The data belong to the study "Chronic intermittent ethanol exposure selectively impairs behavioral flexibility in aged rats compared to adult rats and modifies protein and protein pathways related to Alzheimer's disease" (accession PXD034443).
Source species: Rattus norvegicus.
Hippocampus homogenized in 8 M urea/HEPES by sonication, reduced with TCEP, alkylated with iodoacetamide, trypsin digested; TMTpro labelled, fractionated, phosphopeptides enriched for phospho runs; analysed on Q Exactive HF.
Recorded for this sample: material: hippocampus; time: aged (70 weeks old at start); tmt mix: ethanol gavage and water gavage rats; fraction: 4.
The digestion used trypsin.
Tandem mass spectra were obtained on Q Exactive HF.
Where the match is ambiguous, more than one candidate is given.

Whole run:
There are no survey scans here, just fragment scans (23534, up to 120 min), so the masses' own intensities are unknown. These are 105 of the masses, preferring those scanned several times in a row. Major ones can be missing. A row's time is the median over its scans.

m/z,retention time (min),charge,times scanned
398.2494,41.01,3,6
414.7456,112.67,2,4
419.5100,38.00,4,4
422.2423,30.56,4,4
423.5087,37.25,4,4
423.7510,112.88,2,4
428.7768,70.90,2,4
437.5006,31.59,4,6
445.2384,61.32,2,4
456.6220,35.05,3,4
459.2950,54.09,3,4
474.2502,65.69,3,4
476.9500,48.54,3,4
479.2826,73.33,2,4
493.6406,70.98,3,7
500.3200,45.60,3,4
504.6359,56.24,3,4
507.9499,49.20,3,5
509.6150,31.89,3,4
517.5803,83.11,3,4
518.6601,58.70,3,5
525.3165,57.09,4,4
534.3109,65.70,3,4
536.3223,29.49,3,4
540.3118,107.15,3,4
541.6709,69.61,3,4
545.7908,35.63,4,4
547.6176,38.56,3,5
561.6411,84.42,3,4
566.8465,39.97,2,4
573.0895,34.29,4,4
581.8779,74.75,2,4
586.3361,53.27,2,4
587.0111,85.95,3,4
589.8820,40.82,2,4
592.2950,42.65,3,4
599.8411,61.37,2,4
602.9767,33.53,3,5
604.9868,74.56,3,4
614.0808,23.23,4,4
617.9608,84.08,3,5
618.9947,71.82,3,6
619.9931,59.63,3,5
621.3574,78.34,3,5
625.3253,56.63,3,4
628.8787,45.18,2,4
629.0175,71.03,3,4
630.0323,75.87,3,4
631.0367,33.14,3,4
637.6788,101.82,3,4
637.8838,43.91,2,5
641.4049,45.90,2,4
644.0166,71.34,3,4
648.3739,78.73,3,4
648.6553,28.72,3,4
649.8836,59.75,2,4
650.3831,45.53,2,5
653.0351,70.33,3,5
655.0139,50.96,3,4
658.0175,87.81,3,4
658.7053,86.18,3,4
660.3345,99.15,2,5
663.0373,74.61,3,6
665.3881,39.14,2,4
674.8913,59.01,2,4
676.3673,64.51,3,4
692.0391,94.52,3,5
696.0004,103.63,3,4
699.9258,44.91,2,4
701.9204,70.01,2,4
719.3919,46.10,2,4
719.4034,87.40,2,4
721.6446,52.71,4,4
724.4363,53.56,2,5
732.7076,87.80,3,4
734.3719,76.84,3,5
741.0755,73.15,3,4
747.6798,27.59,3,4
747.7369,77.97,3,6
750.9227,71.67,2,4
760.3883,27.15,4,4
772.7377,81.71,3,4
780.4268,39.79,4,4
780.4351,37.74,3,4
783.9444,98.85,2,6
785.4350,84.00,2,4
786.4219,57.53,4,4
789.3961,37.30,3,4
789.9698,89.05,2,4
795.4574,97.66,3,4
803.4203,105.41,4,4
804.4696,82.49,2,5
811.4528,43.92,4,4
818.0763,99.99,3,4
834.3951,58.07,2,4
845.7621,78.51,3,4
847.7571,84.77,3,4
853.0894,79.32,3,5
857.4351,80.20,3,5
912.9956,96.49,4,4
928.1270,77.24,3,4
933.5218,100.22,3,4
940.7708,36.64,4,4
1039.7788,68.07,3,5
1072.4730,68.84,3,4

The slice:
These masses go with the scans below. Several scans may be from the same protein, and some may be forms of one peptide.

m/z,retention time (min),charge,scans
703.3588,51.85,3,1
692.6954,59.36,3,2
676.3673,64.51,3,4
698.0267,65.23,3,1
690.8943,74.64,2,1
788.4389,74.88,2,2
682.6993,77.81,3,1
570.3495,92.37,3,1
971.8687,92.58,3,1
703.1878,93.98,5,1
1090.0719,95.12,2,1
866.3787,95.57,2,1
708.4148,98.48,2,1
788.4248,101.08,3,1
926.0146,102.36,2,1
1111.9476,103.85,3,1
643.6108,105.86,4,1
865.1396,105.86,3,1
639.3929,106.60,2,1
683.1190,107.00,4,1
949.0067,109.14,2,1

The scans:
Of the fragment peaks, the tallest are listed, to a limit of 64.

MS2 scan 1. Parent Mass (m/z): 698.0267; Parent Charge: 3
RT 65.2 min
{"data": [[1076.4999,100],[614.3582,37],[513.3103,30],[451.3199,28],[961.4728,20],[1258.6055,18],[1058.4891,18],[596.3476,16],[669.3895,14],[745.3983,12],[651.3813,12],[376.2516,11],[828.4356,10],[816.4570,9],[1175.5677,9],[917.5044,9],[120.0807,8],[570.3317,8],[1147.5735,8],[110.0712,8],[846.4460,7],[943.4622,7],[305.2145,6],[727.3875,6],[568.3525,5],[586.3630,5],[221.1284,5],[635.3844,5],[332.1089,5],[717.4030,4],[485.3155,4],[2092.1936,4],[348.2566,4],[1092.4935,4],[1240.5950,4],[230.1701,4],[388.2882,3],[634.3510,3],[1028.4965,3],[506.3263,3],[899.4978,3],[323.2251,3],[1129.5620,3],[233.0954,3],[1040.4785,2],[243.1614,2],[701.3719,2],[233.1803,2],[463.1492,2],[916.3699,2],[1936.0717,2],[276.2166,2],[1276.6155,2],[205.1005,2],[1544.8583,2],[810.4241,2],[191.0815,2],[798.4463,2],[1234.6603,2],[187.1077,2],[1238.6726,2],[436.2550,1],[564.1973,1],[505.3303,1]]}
Possible peptides:
- [+304.2071]-AHTMTDDVTFW[+31.9898]K[+304.2071], probability 90%
Labelled peaks: 110.07 immonium H; 120.08 immonium F; 205.10 TM-CO internal; 233.10 TM internal; 305.21 intact tag; 332.11 TDD internal; 348.26 a1; 376.25 b1; 451.32 y1; 463.15 MTDD internal; 485.32 a2; 513.31 b2; 586.36 a3; 596.35 b3-H2O; 614.36 b3; 651.38 y2-H2O; 669.39 y2; 717.40 a4; 727.39 b4-H2O; 745.40 b4; 798.45 y3-H2O; 816.46 y3; 828.44 b5-H2O; 846.45 b5; 899.50 y4-H2O; 917.50 y4; 943.46 b6-H2O; 961.47 b6; 1058.49 b7-H2O; 1076.50 b7; 1147.57 a8; 1175.57 b8; 1258.61 b9-H2O; 1276.62 b9

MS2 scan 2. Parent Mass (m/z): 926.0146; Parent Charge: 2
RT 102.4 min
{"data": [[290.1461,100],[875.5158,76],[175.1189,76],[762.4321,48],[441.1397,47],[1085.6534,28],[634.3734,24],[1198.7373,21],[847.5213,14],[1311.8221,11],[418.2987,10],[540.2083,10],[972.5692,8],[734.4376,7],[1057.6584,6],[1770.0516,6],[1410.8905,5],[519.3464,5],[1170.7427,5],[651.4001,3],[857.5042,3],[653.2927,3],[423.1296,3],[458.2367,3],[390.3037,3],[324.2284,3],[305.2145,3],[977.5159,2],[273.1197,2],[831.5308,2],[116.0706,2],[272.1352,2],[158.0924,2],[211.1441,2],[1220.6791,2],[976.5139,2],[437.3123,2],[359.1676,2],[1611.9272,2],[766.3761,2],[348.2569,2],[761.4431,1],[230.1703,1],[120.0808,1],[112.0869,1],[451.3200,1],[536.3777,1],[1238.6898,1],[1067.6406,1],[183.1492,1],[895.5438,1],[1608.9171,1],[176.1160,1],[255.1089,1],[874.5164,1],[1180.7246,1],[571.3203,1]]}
Possible peptides:
- [+304.2071]-LTDQLPLIIVC[+47.9847]DR, probability 90%
Labelled peaks: 112.09 immonium R-NH3; 158.09 y1-NH3; 175.12 y1; 183.15 LP-CO internal; 211.14 LP internal; 272.14 y2-H2O; 273.12 y2-NH3; 290.15 y2; 305.21 intact tag; 324.23 LPL internal; 390.30 a1; 418.30 b1; 423.13 y3-H2O; 437.31 LPLI internal; 441.14 y3; 519.35 b2; 536.38 PLIIV internal; 540.21 y4; 634.37 b3; 653.29 y5; 734.44 a4; 762.43 b4; 766.38 y6; 847.52 a5; 857.50 b5-H2O; 875.52 b5; 972.57 b6; 976.51 y8; 1057.66 a7; 1067.64 b7-H2O; 1085.65 b7; 1170.74 a8; 1180.72 b8-H2O; 1198.74 b8; 1311.82 b9; 1410.89 b10

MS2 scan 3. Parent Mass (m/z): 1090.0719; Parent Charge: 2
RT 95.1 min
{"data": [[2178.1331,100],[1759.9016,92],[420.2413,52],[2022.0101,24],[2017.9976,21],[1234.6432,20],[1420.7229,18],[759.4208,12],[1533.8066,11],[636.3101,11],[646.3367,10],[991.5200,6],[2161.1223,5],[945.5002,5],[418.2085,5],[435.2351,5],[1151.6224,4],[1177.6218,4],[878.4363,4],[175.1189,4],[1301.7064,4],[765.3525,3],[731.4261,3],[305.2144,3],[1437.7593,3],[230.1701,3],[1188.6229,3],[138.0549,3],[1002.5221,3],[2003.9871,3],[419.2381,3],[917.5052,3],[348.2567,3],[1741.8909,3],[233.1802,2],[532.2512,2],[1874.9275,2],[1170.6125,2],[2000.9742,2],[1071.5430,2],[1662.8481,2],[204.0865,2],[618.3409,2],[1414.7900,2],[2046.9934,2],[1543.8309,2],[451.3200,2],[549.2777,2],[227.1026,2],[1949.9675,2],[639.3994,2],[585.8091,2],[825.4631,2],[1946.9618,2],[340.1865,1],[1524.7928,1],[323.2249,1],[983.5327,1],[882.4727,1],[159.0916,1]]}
Possible peptides:
- [+304.2071]-DPELWGSVLLESNPYR, probability 99%
Labelled peaks: 159.09 immonium W; 175.12 y1; 227.10 PE internal; 305.21 intact tag; 340.19 PEL internal; 418.21 y3-NH3; 420.24 b1; 435.24 y3; 532.25 y4-NH3; 549.28 y4; 618.34 a3; 636.31 y5; 646.34 b3; 731.43 a4; 759.42 b4; 765.35 y6; 878.44 y7; 917.51 a5; 945.50 b5; 991.52 y8; 1002.52 b6; 1071.54 b7-H2O; 1170.61 b8-H2O; 1177.62 y10; 1188.62 b8; 1234.64 y11; 1301.71 b9; 1414.79 b10; 1420.72 y12; 1533.81 y13; 1543.83 b11; 1662.85 y14; 1741.89 y15-H2O; 1759.90 y15

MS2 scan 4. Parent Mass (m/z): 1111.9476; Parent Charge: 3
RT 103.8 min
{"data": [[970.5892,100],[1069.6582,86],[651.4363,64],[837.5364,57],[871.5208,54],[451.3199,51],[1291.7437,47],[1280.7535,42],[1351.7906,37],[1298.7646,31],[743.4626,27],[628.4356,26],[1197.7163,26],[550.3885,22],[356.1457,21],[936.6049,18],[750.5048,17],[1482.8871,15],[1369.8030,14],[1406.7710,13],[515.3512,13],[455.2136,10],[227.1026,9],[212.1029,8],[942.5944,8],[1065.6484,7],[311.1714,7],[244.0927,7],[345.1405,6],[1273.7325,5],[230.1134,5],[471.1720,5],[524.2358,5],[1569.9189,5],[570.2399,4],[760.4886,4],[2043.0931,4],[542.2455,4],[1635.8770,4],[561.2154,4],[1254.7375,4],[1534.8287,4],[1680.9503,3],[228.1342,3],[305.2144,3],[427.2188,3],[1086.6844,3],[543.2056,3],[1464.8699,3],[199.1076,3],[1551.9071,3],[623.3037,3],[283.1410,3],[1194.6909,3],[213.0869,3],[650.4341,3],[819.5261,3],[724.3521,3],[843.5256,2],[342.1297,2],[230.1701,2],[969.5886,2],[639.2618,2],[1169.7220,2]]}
Possible peptides:
- [+304.2071]-PLIDQVVQTALSETQDPEEVSVTVK[+304.2071], probability 99%
Labelled peaks: 199.11 PE-CO internal; 212.10 QT-H2O internal; 213.09 DP internal; 227.10 PE internal; 228.13 QV internal; 230.11 QT internal; 244.09 DQ internal; 305.21 intact tag; 342.13 DPE internal; 345.14 TQD internal; 356.15 PEE internal; 451.32 y1; 455.21 PEEV internal; 471.17 DPEE internal; 515.35 b2; 542.25 PEEVS internal; 550.39 y2; 628.44 b3; 651.44 y3; 743.46 b4; 750.50 y4; 819.53 y5-H2O; 837.54 y5; 843.53 a5; 871.52 b5; 936.60 y6; 942.59 a6; 970.59 b6; 1065.65 y7; 1069.66 b7; 1169.72 a8; 1194.69 y8; 1197.72 b8; 1273.73 y9-H2O; 1280.75 b9-H2O; 1291.74 y9; 1298.76 b9; 1351.79 b10-H2O; 1369.80 b10; 1406.77 y10; 1464.87 b11-H2O; 1482.89 b11; 1534.83 y11; 1551.91 b12-H2O; 1569.92 b12; 1635.88 y12; 1680.95 b13-H2O; 2043.09 b16

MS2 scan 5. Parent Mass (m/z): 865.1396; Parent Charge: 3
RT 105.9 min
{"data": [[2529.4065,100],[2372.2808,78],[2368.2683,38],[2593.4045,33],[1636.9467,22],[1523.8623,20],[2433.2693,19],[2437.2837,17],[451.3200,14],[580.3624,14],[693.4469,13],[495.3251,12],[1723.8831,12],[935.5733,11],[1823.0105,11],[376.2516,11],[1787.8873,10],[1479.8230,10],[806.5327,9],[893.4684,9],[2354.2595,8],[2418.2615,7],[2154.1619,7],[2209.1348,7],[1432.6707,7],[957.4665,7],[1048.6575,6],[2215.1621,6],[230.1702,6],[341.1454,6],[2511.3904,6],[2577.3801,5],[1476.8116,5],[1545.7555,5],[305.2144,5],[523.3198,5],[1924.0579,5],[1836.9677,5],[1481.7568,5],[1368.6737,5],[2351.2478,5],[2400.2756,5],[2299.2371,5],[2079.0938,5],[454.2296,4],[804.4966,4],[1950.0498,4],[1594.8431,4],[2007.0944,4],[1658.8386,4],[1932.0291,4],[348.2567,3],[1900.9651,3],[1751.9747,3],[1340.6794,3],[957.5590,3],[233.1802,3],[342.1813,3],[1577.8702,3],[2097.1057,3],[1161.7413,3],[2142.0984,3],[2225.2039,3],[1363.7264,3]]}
Possible peptides:
- [+304.2071]-AFM[+15.9949]TADLPNELIELLEK[+304.2071] + a sodium ion in place of a proton (+21.982 Da) (site open), probability 90%
Labelled peaks: 305.21 intact tag; 348.26 a1; 376.25 b1; 451.32 y1; 495.33 a2; 523.32 b2; 580.36 y2; 693.45 y3; 806.53 y4; 893.47 b6-CH4SO; 935.57 y5; 957.47 b6; 1048.66 y6; 1161.74 y7; 1368.67 b10-CH4SO; 1432.67 b10; 1481.76 b11-CH4SO; 1523.86 y10; 1545.76 b11; 1594.84 b12-CH4SO; 1636.95 y11; 1658.84 b12; 1723.88 b13-CH4SO; 1751.97 y12; 1787.89 b13; 1823.01 y13; 1836.97 b14-CH4SO; 1900.97 b14; 1924.06 y14; 1950.05 b15-CH4SO; 2007.09 y15-CH4SO; 2079.09 b16-CH4SO; 2154.16 y16-CH4SO; 2593.40 prec

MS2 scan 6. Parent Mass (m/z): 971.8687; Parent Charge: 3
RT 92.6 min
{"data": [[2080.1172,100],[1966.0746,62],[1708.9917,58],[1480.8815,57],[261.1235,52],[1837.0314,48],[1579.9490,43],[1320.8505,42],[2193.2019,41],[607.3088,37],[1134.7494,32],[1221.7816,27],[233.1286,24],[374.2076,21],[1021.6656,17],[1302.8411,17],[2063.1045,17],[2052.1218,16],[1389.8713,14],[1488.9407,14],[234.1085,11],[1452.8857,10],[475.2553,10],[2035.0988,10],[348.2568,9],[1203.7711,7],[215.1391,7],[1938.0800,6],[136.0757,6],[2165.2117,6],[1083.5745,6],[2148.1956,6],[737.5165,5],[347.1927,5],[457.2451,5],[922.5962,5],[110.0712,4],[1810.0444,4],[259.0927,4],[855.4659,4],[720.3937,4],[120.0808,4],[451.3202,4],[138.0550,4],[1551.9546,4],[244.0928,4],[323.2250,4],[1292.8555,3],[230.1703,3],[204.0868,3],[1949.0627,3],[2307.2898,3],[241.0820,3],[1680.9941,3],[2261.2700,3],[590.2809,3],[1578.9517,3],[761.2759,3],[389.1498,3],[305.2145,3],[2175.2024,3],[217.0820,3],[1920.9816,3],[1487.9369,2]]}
Possible peptides:
- [+304.2071]-K[+304.2071]GQVLSVC[+57.0215]VEEENIIPYITN, probability 99%
Labelled peaks: 136.08 immonium Y; 215.14 IT internal; 217.08 y2-NH3; 233.13 PY-CO internal; 234.11 y2; 241.08 EE-H2O internal; 244.09 EN internal; 259.09 EE internal; 261.12 PY internal; 305.21 intact tag; 347.19 y3; 374.21 IPY internal; 389.15 C[+57.0215]VE internal; 475.26 PYIT internal; 590.28 y5-NH3; 607.31 y5; 720.39 y6; 737.52 b1; 922.60 b3; 1021.67 b4; 1134.75 b5; 1203.77 b6-H2O; 1221.78 b6; 1292.86 a7; 1302.84 b7-H2O; 1320.85 b7; 1452.89 a8; 1480.88 b8; 1551.95 a9; 1579.95 b9; 1680.99 a10; 1708.99 b10; 1949.06 b12-H2O; 2063.10 b13-H2O; 2307.29 b15

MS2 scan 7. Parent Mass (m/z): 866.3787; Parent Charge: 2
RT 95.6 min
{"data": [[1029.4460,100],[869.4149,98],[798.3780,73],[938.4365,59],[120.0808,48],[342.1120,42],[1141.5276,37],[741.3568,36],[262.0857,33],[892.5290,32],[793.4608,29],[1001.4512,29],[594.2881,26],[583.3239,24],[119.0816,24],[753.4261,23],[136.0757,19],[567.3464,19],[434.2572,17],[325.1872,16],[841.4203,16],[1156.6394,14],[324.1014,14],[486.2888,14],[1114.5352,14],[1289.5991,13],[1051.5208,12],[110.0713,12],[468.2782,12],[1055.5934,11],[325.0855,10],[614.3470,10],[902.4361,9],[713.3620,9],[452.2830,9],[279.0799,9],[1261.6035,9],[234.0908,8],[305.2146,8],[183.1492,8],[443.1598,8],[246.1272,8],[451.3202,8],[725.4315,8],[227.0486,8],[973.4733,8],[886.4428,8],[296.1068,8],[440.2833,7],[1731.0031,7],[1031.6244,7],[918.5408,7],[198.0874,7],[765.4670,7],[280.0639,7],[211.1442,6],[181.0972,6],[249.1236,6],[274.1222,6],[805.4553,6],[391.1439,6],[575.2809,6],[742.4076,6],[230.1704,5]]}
Possible peptides:
- [+304.2071]-EC[+57.0215]FGAC[+57.0215]LFTC[+57.0215]Y, probability 99%
Labelled peaks: 120.08 immonium F; 136.08 immonium Y; 234.09 TC[+57.0215]-CO internal; 246.13 C[+57.0215]L-CO internal; 249.12 FT internal; 262.09 TC[+57.0215] internal; 274.12 C[+57.0215]L internal; 305.21 intact tag; 324.10 y2-H2O; 342.11 y2; 434.26 b1; 443.16 y3; 594.29 b2; 713.36 a3; 741.36 b3; 798.38 b4; 841.42 a5; 869.41 b5; 1001.45 a6; 1029.45 b6; 1261.60 a8; 1289.60 b8

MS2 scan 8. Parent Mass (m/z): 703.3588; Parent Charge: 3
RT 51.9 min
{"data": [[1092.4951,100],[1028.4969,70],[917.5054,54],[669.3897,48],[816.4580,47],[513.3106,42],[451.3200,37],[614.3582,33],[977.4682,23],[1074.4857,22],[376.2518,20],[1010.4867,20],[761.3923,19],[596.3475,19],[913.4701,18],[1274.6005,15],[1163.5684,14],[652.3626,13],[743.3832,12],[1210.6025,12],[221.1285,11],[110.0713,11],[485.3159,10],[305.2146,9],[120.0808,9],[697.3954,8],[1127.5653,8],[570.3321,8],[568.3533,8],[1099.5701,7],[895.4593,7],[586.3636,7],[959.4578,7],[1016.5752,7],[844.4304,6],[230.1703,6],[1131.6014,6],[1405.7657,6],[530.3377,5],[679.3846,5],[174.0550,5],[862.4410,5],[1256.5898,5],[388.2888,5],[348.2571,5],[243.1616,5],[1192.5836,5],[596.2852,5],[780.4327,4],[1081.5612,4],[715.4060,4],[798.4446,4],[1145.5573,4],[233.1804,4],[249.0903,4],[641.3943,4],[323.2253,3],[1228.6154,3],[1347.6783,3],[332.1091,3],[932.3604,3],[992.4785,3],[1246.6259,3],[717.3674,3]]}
Compared with scan 1, this peptide measures about 16.00 Da heavier. Recurring here: scan 1's b1, b2, b3, y1, y2, y3 and y4. Shifted by that mass: that scan's b4 to 761.39, b5 to 862.44, b6 to 977.47, b7 to 1092.50.
Possible peptides:
- [+304.2071]-AHTM[+15.9949]TDDVTFW[+31.9898]K[+304.2071], probability 90%
Labelled peaks: 110.07 immonium H; 120.08 immonium F; 249.09 TM[+15.9949] internal; 305.21 intact tag; 332.11 TDD internal; 348.26 a1; 376.25 b1; 451.32 y1; 485.32 a2; 513.31 b2; 586.36 a3; 596.29 b8++; 596.35 b3-H2O; 614.36 b3; 652.36 y2-NH3; 669.39 y2; 697.40 b4-CH4SO; 743.38 b4-H2O; 761.39 b4; 798.44 y3-H2O; 816.46 y3; 844.43 b5-H2O; 862.44 b5; 913.47 b6-CH4SO; 917.51 y4; 959.46 b6-H2O; 977.47 b6; 1016.58 y5; 1028.50 b7-CH4SO; 1074.49 b7-H2O; 1092.50 b7; 1127.57 b8-CH4SO; 1131.60 y6; 1228.62 y7-H2O; 1246.63 y7; 1274.60 b9-H2O; 1347.68 y8

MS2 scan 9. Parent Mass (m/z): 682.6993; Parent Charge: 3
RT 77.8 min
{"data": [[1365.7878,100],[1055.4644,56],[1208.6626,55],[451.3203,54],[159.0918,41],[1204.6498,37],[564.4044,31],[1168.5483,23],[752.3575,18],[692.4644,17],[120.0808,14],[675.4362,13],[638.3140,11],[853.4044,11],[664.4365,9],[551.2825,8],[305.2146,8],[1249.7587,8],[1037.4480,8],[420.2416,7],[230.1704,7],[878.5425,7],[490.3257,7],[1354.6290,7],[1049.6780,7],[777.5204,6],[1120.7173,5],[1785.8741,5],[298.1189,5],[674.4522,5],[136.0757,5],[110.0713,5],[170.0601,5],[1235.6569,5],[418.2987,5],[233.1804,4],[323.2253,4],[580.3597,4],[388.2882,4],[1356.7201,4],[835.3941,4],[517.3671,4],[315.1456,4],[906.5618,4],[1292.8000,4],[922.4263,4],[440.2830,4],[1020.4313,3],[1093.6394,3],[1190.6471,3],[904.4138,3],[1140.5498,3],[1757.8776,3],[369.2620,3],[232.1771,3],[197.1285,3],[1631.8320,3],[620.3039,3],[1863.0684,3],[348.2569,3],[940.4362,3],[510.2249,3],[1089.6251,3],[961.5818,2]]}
Possible peptides:
- [+304.2071]-DMSNTSDLWQIK[+304.2071], probability 99%
Labelled peaks: 159.09 immonium W; 305.21 intact tag; 315.15 WQ internal; 420.24 b1; 451.32 y1; 551.28 b2; 564.40 y2; 620.30 b3-H2O; 638.31 b3; 674.45 y3-H2O; 675.44 y3-NH3; 692.46 y3; 752.36 b4; 835.39 b5-H2O; 853.40 b5; 878.54 y4; 922.43 b6-H2O; 940.44 b6; 1037.45 b7-H2O; 1055.46 b7; 1089.63 y6-NH3; 1140.55 a8; 1168.55 b8; 1354.63 b9

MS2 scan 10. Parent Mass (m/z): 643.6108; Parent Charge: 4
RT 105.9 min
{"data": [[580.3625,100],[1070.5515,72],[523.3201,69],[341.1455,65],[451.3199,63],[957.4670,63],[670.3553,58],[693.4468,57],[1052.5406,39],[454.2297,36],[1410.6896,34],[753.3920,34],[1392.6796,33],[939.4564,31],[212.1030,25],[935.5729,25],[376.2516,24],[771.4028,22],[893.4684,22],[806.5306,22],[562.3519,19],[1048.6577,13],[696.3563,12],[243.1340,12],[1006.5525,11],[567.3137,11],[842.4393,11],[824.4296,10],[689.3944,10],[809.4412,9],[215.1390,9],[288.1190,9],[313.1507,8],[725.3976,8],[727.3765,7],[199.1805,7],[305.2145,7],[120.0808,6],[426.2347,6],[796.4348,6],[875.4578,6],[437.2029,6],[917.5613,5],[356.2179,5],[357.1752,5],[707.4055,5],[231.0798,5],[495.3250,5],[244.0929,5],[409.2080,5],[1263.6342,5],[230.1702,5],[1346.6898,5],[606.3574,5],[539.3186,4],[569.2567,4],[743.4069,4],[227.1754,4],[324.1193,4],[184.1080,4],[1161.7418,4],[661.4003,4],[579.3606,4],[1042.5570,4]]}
Compared with scan 5, this peptide measures about 21.98 Da lighter. The peaks in common include scan 5's b6, y1, y2, y3, y4, y5, y6 and y7. Shifted by that mass: scan 5's b10 to 1410.69.
Possible peptides:
- [+304.2071]-AFM[+15.9949]TADLPNELIELLEK[+304.2071], probability 99%
Labelled peaks: 120.08 immonium F; 184.11 PN-CO internal; 199.18 LI-CO internal; 212.10 PN internal; 215.14 EL-CO internal; 227.18 LI internal; 243.13 EL internal; 244.09 NE internal; 288.12 TAD internal; 305.21 intact tag; 341.15 PNE internal; 356.22 ELI internal; 357.18 NEL internal; 376.25 b1; 451.32 y1; 454.23 LPNE internal; 495.33 a2; 523.32 b2; 562.35 y2-H2O; 567.31 PNELI internal; 580.36 y2; 606.36 b3-CH4SO; 670.36 b3; 693.45 y3; 696.36 PNELIE internal; 707.41 b4-CH4SO; 743.41 a4; 753.39 b4-H2O; 771.40 b4; 806.53 y4; 824.43 b5-H2O; 842.44 b5; 893.47 b6-CH4SO; 917.56 y5-H2O; 935.57 y5; 939.46 b6-H2O; 957.47 b6; 1006.55 b7-CH4SO; 1042.56 a7; 1048.66 y6; 1052.54 b7-H2O; 1070.55 b7; 1161.74 y7; 1263.63 b9-H2O; 1346.69 b10-CH4SO; 1392.68 b10-H2O; 1410.69 b10

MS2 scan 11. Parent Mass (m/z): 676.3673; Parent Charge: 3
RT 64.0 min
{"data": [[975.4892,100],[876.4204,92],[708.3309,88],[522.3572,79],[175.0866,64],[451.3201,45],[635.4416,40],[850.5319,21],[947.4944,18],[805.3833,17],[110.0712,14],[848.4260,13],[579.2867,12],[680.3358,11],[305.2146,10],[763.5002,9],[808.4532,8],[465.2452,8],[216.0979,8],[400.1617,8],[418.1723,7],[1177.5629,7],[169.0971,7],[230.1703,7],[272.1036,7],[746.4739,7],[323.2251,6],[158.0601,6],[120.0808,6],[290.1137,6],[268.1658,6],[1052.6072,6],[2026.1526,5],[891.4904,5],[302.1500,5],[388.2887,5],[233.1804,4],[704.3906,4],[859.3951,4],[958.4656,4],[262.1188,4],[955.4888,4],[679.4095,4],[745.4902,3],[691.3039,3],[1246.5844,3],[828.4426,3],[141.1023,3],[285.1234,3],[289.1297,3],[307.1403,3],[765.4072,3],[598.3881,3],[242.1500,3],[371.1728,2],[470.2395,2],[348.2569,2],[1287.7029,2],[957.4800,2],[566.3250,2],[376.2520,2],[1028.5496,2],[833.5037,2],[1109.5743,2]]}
Possible peptides:
- [+304.2071]-C[+57.0215]NEPAVW[+15.9949]SQLAK[+304.2071], probability 90%
Labelled peaks: 141.10 PA-CO internal; 169.10 PA internal; 216.10 SQ internal; 242.15 QL internal; 262.12 W[+15.9949]S-CO internal; 268.17 PAV internal; 272.10 W[+15.9949]S-H2O internal; 290.11 W[+15.9949]S internal; 302.15 VW[+15.9949] internal; 305.21 intact tag; 400.16 W[+15.9949]SQ-H2O internal; 418.17 W[+15.9949]SQ internal; 451.32 y1; 465.25 b1; 470.24 PAVW[+15.9949] internal; 522.36 y2; 579.29 b2; 635.44 y3; 680.34 a3; 691.30 b3-NH3; 708.33 b3; 745.49 y4-H2O; 746.47 y4-NH3; 763.50 y4; 805.38 b4; 833.50 y5-NH3; 848.43 a5; 850.53 y5; 859.40 b5-NH3; 876.42 b5; 947.49 a6; 957.48 b6-H2O; 958.47 b6-NH3; 975.49 b6; 1052.61 y6; 1177.56 b7; 1246.58 b8-H2O

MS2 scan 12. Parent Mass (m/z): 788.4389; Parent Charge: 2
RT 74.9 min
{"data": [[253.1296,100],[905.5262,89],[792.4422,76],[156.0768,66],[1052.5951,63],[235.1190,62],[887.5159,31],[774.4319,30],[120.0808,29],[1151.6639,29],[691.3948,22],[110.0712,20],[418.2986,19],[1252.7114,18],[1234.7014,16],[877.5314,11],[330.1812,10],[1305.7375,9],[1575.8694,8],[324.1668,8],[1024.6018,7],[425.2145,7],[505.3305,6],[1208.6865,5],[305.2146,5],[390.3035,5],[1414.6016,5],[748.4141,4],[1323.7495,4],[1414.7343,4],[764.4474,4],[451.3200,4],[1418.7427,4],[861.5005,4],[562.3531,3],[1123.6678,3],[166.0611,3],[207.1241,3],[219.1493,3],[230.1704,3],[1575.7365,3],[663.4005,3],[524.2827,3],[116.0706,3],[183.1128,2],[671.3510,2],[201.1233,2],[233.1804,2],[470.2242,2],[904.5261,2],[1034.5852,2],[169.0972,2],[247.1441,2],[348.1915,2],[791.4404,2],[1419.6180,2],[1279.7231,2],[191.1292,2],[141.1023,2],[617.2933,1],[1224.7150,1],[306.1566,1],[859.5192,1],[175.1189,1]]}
Possible peptides:
- [+304.2071]-ISGETIFVTAPH, probability 99%
Labelled peaks: 110.07 immonium H; 120.08 immonium F; 141.10 AP-CO internal; 156.08 y1; 169.10 AP internal; 183.11 VT-H2O internal; 201.12 VT internal; 219.15 FV-CO internal; 235.12 y2-H2O; 247.14 FV internal; 253.13 y2; 305.21 intact tag; 306.16 y3-H2O; 324.17 y3; 330.18 FVT-H2O internal; 348.19 FVT internal; 390.30 a1; 418.30 b1; 425.21 y4; 505.33 b2; 524.28 y5; 562.35 b3; 663.40 a4; 671.35 y6; 691.39 b4; 764.45 a5; 774.43 b5-H2O; 792.44 b5; 877.53 a6; 887.52 b6-H2O; 905.53 b6; 1024.60 a7; 1034.59 b7-H2O; 1052.60 b7; 1123.67 a8; 1151.66 b8; 1224.72 a9; 1234.70 b9-H2O; 1252.71 b9; 1305.74 b10-H2O; 1323.75 b10; 1575.87 prec

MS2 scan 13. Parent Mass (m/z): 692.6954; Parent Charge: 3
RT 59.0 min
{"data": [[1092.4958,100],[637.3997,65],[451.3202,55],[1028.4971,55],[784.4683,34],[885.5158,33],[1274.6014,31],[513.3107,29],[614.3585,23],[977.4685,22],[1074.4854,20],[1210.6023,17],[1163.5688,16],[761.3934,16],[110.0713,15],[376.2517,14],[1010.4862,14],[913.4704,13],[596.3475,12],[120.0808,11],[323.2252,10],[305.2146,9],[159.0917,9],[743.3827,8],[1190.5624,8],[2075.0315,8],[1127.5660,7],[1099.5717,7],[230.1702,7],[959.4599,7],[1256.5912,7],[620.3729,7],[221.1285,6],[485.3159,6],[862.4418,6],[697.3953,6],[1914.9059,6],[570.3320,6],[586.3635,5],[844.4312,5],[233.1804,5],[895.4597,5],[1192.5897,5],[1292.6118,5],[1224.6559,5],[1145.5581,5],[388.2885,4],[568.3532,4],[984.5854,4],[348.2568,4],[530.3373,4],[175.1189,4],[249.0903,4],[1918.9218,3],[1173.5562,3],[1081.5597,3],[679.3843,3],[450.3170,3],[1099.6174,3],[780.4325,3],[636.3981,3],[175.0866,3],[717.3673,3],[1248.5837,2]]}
Compared with scan 8, this peptide measures about 31.99 Da lighter. The peaks in common include scan 8's b1, b2, b3, b4, b5, b6, b7 and y1. Moved by the same mass: that scan's y2 to 637.40, y3 to 784.47, y4 to 885.52, y5 to 984.59, y6 to 1099.62.
Possible peptides:
- [+304.2071]-AHTM[+15.9949]TDDVTFWK[+304.2071], probability 99%
Labelled peaks: 110.07 immonium H; 120.08 immonium F; 159.09 immonium W; 249.09 TM[+15.9949] internal; 305.21 intact tag; 348.26 a1; 376.25 b1; 451.32 y1; 485.32 a2; 513.31 b2; 586.36 a3; 596.35 b3-H2O; 614.36 b3; 620.37 y2-NH3; 637.40 y2; 697.40 b4-CH4SO; 743.38 b4-H2O; 761.39 b4; 784.47 y3; 844.43 b5-H2O; 862.44 b5; 885.52 y4; 913.47 b6-CH4SO; 959.46 b6-H2O; 977.47 b6; 984.59 y5; 1028.50 b7-CH4SO; 1074.49 b7-H2O; 1092.50 b7; 1099.62 y6; 1127.57 b8-CH4SO; 1173.56 b8-H2O; 1274.60 b9-H2O; 1292.61 b9

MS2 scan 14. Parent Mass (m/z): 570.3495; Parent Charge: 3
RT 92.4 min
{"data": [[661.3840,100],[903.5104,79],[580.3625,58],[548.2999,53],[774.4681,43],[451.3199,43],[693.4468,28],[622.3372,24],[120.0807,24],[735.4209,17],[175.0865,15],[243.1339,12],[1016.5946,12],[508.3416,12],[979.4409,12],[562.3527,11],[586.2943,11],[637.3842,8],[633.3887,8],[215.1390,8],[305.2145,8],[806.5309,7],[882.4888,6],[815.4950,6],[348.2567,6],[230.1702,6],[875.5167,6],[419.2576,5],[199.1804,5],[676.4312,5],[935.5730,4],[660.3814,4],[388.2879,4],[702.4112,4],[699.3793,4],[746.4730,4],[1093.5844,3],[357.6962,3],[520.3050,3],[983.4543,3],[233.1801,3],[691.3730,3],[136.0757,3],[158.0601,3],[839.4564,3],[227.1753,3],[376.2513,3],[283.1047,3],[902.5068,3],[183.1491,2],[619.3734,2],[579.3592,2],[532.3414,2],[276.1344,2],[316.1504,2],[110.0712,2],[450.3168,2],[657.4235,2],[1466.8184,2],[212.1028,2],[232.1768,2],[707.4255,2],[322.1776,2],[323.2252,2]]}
Compared with scan 10, this peptide measures about 862.39 Da lighter. Shared peaks include scan 10's y1, y2, y3, y4 and y5. Shifted by that mass: scan 10's b10 to 548.30 (b2 here).
Possible peptides:
- [+304.2071]-NELIELLEK[+304.2071], probability 99%
Labelled peaks: 199.18 LI-CO internal; 215.14 EL-CO internal; 227.18 LI internal; 243.13 EL internal; 305.21 intact tag; 419.26 b1; 451.32 y1; 520.31 a2; 548.30 b2; 562.35 y2-H2O; 580.36 y2; 633.39 a3; 637.38 y8-NH3++; 661.38 b3; 693.45 y3; 746.47 a4; 774.47 b4; 806.53 y4; 875.52 a5; 903.51 b5; 935.57 y5; 1016.59 b6

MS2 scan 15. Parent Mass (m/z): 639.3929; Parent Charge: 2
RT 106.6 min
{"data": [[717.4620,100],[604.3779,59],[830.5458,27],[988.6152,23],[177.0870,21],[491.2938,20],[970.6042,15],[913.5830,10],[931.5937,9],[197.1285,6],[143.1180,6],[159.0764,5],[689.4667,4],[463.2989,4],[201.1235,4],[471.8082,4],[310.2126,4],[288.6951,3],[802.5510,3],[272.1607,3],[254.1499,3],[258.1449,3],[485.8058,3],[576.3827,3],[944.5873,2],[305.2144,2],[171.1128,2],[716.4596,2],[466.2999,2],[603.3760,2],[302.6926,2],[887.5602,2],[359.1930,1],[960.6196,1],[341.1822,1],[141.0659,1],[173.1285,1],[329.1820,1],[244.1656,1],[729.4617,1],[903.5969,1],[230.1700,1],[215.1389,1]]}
Possible peptides:
- [+304.2071]-WLLLTGISA, probability 99%
Labelled peaks: 143.12 GI-CO internal; 159.08 y2-H2O; 171.11 GI internal; 173.13 IS-CO internal; 177.09 y2; 197.13 LT-H2O internal; 201.12 IS internal; 215.14 LT internal; 258.14 GIS internal; 272.16 y3-H2O; 305.21 intact tag; 329.18 y4-H2O; 359.19 TGIS internal; 463.30 a1; 491.29 b1; 576.38 a2; 604.38 b2; 689.47 a3; 717.46 b3; 802.55 a4; 830.55 b4; 903.60 a5; 913.58 b5-H2O; 931.59 b5; 960.62 a6; 970.60 b6-H2O; 988.62 b6

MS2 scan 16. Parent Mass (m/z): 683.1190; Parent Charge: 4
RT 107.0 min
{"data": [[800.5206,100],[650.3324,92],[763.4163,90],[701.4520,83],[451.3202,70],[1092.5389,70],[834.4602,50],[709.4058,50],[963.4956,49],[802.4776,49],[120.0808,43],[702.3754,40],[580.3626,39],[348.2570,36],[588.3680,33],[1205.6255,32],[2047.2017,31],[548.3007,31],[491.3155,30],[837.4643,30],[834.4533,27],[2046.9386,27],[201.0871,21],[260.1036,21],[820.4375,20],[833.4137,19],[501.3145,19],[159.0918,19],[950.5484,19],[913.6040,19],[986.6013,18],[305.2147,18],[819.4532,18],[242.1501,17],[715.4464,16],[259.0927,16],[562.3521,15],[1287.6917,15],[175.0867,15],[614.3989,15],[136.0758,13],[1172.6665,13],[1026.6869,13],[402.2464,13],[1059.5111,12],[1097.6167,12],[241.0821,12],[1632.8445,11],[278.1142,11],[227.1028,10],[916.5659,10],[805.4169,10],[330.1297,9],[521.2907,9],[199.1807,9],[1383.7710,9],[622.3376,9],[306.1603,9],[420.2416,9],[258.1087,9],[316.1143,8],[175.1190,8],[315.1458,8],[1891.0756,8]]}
Possible peptides:
- [+304.2071]-DTELAEELLQWFLQEEK[+304.2071], probability 99%
Labelled peaks: 120.08 immonium F; 159.09 immonium W; 201.09 AE internal; 241.08 EE-H2O internal; 242.15 LQ internal; 258.11 QE internal; 259.09 EE internal; 305.21 intact tag; 315.15 QW internal; 330.13 AEE internal; 420.24 b1; 451.32 y1; 521.29 b2; 562.35 y2-H2O; 580.36 y2; 622.34 a3; 650.33 b3; 709.41 y3; 763.42 b4; 819.45 y4-H2O; 820.44 y4-NH3; 834.45 b5; 837.46 y4; 950.55 y5; 963.50 b6; 1092.54 b7; 1097.62 y6; 1205.63 b8; 1632.84 b11

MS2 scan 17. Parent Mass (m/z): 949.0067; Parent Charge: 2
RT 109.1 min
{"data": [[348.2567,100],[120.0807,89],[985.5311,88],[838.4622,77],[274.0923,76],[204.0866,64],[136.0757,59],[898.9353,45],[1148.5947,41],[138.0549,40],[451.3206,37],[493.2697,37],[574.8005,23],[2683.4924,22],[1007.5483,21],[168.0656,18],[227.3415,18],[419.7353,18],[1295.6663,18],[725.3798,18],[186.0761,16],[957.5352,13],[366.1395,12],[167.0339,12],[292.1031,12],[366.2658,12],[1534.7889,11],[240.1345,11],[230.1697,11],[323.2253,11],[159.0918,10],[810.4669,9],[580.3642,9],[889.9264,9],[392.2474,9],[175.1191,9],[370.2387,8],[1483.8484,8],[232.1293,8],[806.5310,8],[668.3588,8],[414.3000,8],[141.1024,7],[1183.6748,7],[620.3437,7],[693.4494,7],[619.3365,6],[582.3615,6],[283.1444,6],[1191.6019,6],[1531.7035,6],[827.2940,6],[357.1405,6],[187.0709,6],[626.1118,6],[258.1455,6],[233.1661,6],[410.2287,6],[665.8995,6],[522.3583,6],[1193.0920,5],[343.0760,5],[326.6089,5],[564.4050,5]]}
Possible peptides:
- [+304.2071]-SFEGLFYFLGSIVN, probability 99%
Labelled peaks: 120.08 immonium F; 136.08 immonium Y; 232.13 y2; 240.13 LGS-H2O internal; 258.15 LGS internal; 392.25 b1; 668.36 b3; 725.38 b4; 810.47 a5; 838.46 b5; 957.54 a6; 985.53 b6; 1148.59 b7; 1295.67 b8; 1534.79 b11-H2O

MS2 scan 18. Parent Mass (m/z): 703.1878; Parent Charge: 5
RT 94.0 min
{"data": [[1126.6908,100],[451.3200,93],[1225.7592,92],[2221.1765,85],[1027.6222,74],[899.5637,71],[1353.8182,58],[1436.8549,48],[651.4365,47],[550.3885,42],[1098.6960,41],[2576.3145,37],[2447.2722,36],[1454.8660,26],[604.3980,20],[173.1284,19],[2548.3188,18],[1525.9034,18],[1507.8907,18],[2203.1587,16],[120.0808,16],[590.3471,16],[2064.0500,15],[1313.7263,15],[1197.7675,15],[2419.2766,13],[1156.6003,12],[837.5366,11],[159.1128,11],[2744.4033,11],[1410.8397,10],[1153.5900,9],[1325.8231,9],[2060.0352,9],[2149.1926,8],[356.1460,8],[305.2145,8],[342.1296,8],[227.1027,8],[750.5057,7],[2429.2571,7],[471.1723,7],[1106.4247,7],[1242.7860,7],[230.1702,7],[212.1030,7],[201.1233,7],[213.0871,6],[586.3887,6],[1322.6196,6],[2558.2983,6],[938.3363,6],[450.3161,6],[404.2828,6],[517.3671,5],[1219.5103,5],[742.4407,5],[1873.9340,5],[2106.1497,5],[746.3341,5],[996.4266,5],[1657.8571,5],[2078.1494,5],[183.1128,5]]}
Relative to scan 4, the neutral mass is about 178.08 Da heavier. Recurring here: scan 4's y1, y2, y3, y4 and y5. Moved by the same mass: scan 4's b16 to 2221.18 (b17 here).
Possible peptides:
- [+304.2071]-RPLIDQVVQTALSETQDPEEVSVTVK[+304.2071] with a sodium ion in place of a proton (+21.982 Da); the site is not settled, probability 90%
Labelled peaks: 173.13 LS-CO internal; 183.11 LS-H2O internal; 201.12 LS internal; 213.09 DP internal; 227.10 PE internal; 305.21 intact tag; 342.13 DPE internal; 356.15 PEE internal; 451.32 y1; 471.17 DPEE internal; 550.39 y2; 651.44 y3; 750.51 y4; 837.54 y5; 899.56 b5; 1027.62 b6; 1098.70 a7; 1126.69 b7; 1197.77 a8; 1225.76 b8; 1325.82 a9; 1353.82 b9; 1436.85 b10-H2O; 1454.87 b10; 1507.89 b11-H2O; 1525.90 b11; 1873.93 y14; 2078.15 a16; 2106.15 b16; 2203.16 b17-H2O; 2221.18 b17; 2419.28 a19; 2429.26 b19-H2O; 2447.27 b19; 2548.32 a20; 2558.30 b20-H2O; 2576.31 b20; 2744.40 b22-H2O

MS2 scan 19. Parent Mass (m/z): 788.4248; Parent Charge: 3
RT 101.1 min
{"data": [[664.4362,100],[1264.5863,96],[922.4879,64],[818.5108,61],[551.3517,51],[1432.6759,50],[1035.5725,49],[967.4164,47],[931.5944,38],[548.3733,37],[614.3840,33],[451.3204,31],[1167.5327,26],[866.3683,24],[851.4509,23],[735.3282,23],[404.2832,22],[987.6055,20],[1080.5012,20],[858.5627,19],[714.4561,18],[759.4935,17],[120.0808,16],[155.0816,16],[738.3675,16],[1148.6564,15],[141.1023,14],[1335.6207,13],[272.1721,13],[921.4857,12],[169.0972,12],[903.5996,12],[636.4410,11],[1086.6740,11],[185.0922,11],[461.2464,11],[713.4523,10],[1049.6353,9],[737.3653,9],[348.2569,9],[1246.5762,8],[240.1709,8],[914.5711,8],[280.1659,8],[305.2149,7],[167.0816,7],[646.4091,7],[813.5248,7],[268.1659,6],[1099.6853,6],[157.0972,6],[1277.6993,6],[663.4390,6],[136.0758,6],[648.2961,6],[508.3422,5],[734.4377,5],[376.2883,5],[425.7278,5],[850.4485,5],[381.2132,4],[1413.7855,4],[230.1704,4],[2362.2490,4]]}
Possible peptides:
- [+304.2071]-VFIPGLPAPSLTMSNMMPR, probability 99%
Labelled peaks: 120.08 immonium F; 141.10 PA-CO internal; 155.08 PG internal; 157.10 PS-CO internal; 167.08 PS-H2O internal; 169.10 PA internal; 185.09 PS internal; 268.17 IPG internal; 272.17 y2; 305.21 intact tag; 376.29 a1; 404.28 b1; 551.35 b2; 636.44 a3; 648.30 y5; 664.44 b3; 735.33 y6; 818.51 b5; 866.37 y7; 903.60 a6; 931.59 b6; 967.42 y8; 1080.50 y9; 1099.69 b8; 1167.53 y10; 1246.58 y11-H2O; 1264.59 y11; 1335.62 y12; 1432.68 y13

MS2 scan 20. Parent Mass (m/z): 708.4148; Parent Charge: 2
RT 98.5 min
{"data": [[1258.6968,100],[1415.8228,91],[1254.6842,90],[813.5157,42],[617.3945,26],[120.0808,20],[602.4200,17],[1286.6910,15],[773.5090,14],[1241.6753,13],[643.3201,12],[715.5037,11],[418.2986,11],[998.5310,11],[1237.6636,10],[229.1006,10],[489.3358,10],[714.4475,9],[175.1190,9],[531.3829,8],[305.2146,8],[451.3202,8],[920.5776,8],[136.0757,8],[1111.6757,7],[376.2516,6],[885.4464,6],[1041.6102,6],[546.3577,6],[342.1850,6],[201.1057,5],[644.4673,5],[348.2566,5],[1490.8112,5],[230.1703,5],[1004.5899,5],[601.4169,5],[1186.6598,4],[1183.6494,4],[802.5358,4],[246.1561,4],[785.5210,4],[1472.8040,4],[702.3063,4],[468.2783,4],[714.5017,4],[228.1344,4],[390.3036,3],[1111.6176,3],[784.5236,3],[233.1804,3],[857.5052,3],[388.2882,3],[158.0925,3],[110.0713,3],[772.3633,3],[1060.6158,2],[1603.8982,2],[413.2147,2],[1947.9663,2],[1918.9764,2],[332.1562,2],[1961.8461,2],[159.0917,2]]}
Possible peptides:
- [+304.2071]-LILEFFSSR, probability 99%
Labelled peaks: 120.08 immonium F; 158.09 y1-NH3; 175.12 y1; 305.21 intact tag; 332.16 y3-NH3; 390.30 a1; 418.30 b1; 531.38 b2; 643.32 y5; 644.47 b3; 772.36 y6; 773.51 b4; 885.45 y7; 920.58 b5; 998.53 y8; 1415.82 prec

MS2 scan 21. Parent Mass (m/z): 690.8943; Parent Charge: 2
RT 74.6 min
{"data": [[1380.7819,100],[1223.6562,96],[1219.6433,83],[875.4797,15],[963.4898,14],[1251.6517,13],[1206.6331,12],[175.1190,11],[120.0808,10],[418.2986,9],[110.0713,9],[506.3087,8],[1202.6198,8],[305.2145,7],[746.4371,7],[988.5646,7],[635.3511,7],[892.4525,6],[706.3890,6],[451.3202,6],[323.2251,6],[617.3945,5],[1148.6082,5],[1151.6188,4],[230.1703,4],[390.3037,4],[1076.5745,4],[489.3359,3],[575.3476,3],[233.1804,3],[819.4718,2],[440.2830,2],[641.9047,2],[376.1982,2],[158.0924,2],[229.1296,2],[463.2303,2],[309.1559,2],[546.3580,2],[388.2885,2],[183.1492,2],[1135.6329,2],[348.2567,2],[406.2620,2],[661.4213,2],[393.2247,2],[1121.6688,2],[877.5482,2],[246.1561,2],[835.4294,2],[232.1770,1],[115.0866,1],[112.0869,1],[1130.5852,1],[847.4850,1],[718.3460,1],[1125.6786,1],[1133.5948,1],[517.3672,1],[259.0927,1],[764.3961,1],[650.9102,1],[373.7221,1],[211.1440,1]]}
Possible peptides:
- [+304.2071]-LAGAEELFAR, probability 99%
Labelled peaks: 112.09 immonium R-NH3; 120.08 immonium F; 158.09 y1-NH3; 175.12 y1; 229.13 y2-NH3; 246.16 y2; 305.21 intact tag; 376.20 y3-NH3; 390.30 a1; 393.22 y3; 418.30 b1; 489.34 b2; 506.31 y4; 546.36 b3; 617.39 b4; 635.35 y5; 746.44 b5; 764.40 y6; 835.43 y7; 847.49 a6; 875.48 b6; 892.45 y8; 963.49 y9; 988.56 b7; 1135.63 b8; 1380.78 prec

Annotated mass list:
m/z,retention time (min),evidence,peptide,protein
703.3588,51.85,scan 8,[+304.2071]-AHTM[+15.9949]TDDVTFW[+31.9898]K[+304.2071],Cltc
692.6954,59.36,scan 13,[+304.2071]-AHTM[+15.9949]TDDVTFWK[+304.2071],Cltc
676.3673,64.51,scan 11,[+304.2071]-C[+57.0215]NEPAVW[+15.9949]SQLAK[+304.2071],Cltc
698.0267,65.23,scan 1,[+304.2071]-AHTMTDDVTFW[+31.9898]K[+304.2071],Cltc
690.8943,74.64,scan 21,[+304.2071]-LAGAEELFAR,Cltc
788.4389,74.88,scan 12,[+304.2071]-ISGETIFVTAPH,Cltc
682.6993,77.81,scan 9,[+304.2071]-DMSNTSDLWQIK[+304.2071],Anapc1
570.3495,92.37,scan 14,[+304.2071]-NELIELLEK[+304.2071],Cltc
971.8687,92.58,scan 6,[+304.2071]-K[+304.2071]GQVLSVC[+57.0215]VEEENIIPYITN,Cltc
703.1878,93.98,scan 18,"[+304.2071]-RPLIDQVVQTALSETQDPEEVSVTVK[+304.2071] plus a sodium ion in place of a proton (+21.982 Da), site not determined",Cltc
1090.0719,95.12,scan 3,[+304.2071]-DPELWGSVLLESNPYR,Cltc
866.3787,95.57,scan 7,[+304.2071]-EC[+57.0215]FGAC[+57.0215]LFTC[+57.0215]Y,Cltc
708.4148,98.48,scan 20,[+304.2071]-LILEFFSSR,Anapc1
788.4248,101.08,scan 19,[+304.2071]-VFIPGLPAPSLTMSNMMPR,Anapc1
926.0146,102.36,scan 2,[+304.2071]-LTDQLPLIIVC[+47.9847]DR,Cltc
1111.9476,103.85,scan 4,[+304.2071]-PLIDQVVQTALSETQDPEEVSVTVK[+304.2071],Cltc
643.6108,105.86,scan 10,[+304.2071]-AFM[+15.9949]TADLPNELIELLEK[+304.2071],Cltc
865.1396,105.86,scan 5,[+304.2071]-AFM[+15.9949]TADLPNELIELLEK[+304.2071] with a sodium ion in place of a proton (+21.982 Da); the site is not settled,Cltc
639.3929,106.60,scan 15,[+304.2071]-WLLLTGISA,Cltc
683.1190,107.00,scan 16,[+304.2071]-DTELAEELLQWFLQEEK[+304.2071],Cltc
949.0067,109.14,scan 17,[+304.2071]-SFEGLFYFLGSIVN,Cltc

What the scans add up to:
- Scans 1, 2, 3, 4, 5, 6, 7, 8, 10, 11, 12, 13, 14, 15, 16, 17, 18 and 21: 15 peptides of Clathrin heavy chain 1 (Cltc, P11442). These scans cover residues 101-112, 164-172, 298-309, 321-340, 357-366, 707-720, 768-780, 952-1010, 1102-1113, 1546-1562 and 1564-1574 of its 1675 residues.
- Scans 9, 19 and 20: 3 peptides of Anaphase-promoting complex subunit 1 (Anapc1, A6HQ36). These scans cover residues 509-527 and 1804-1824 of its 1944 residues.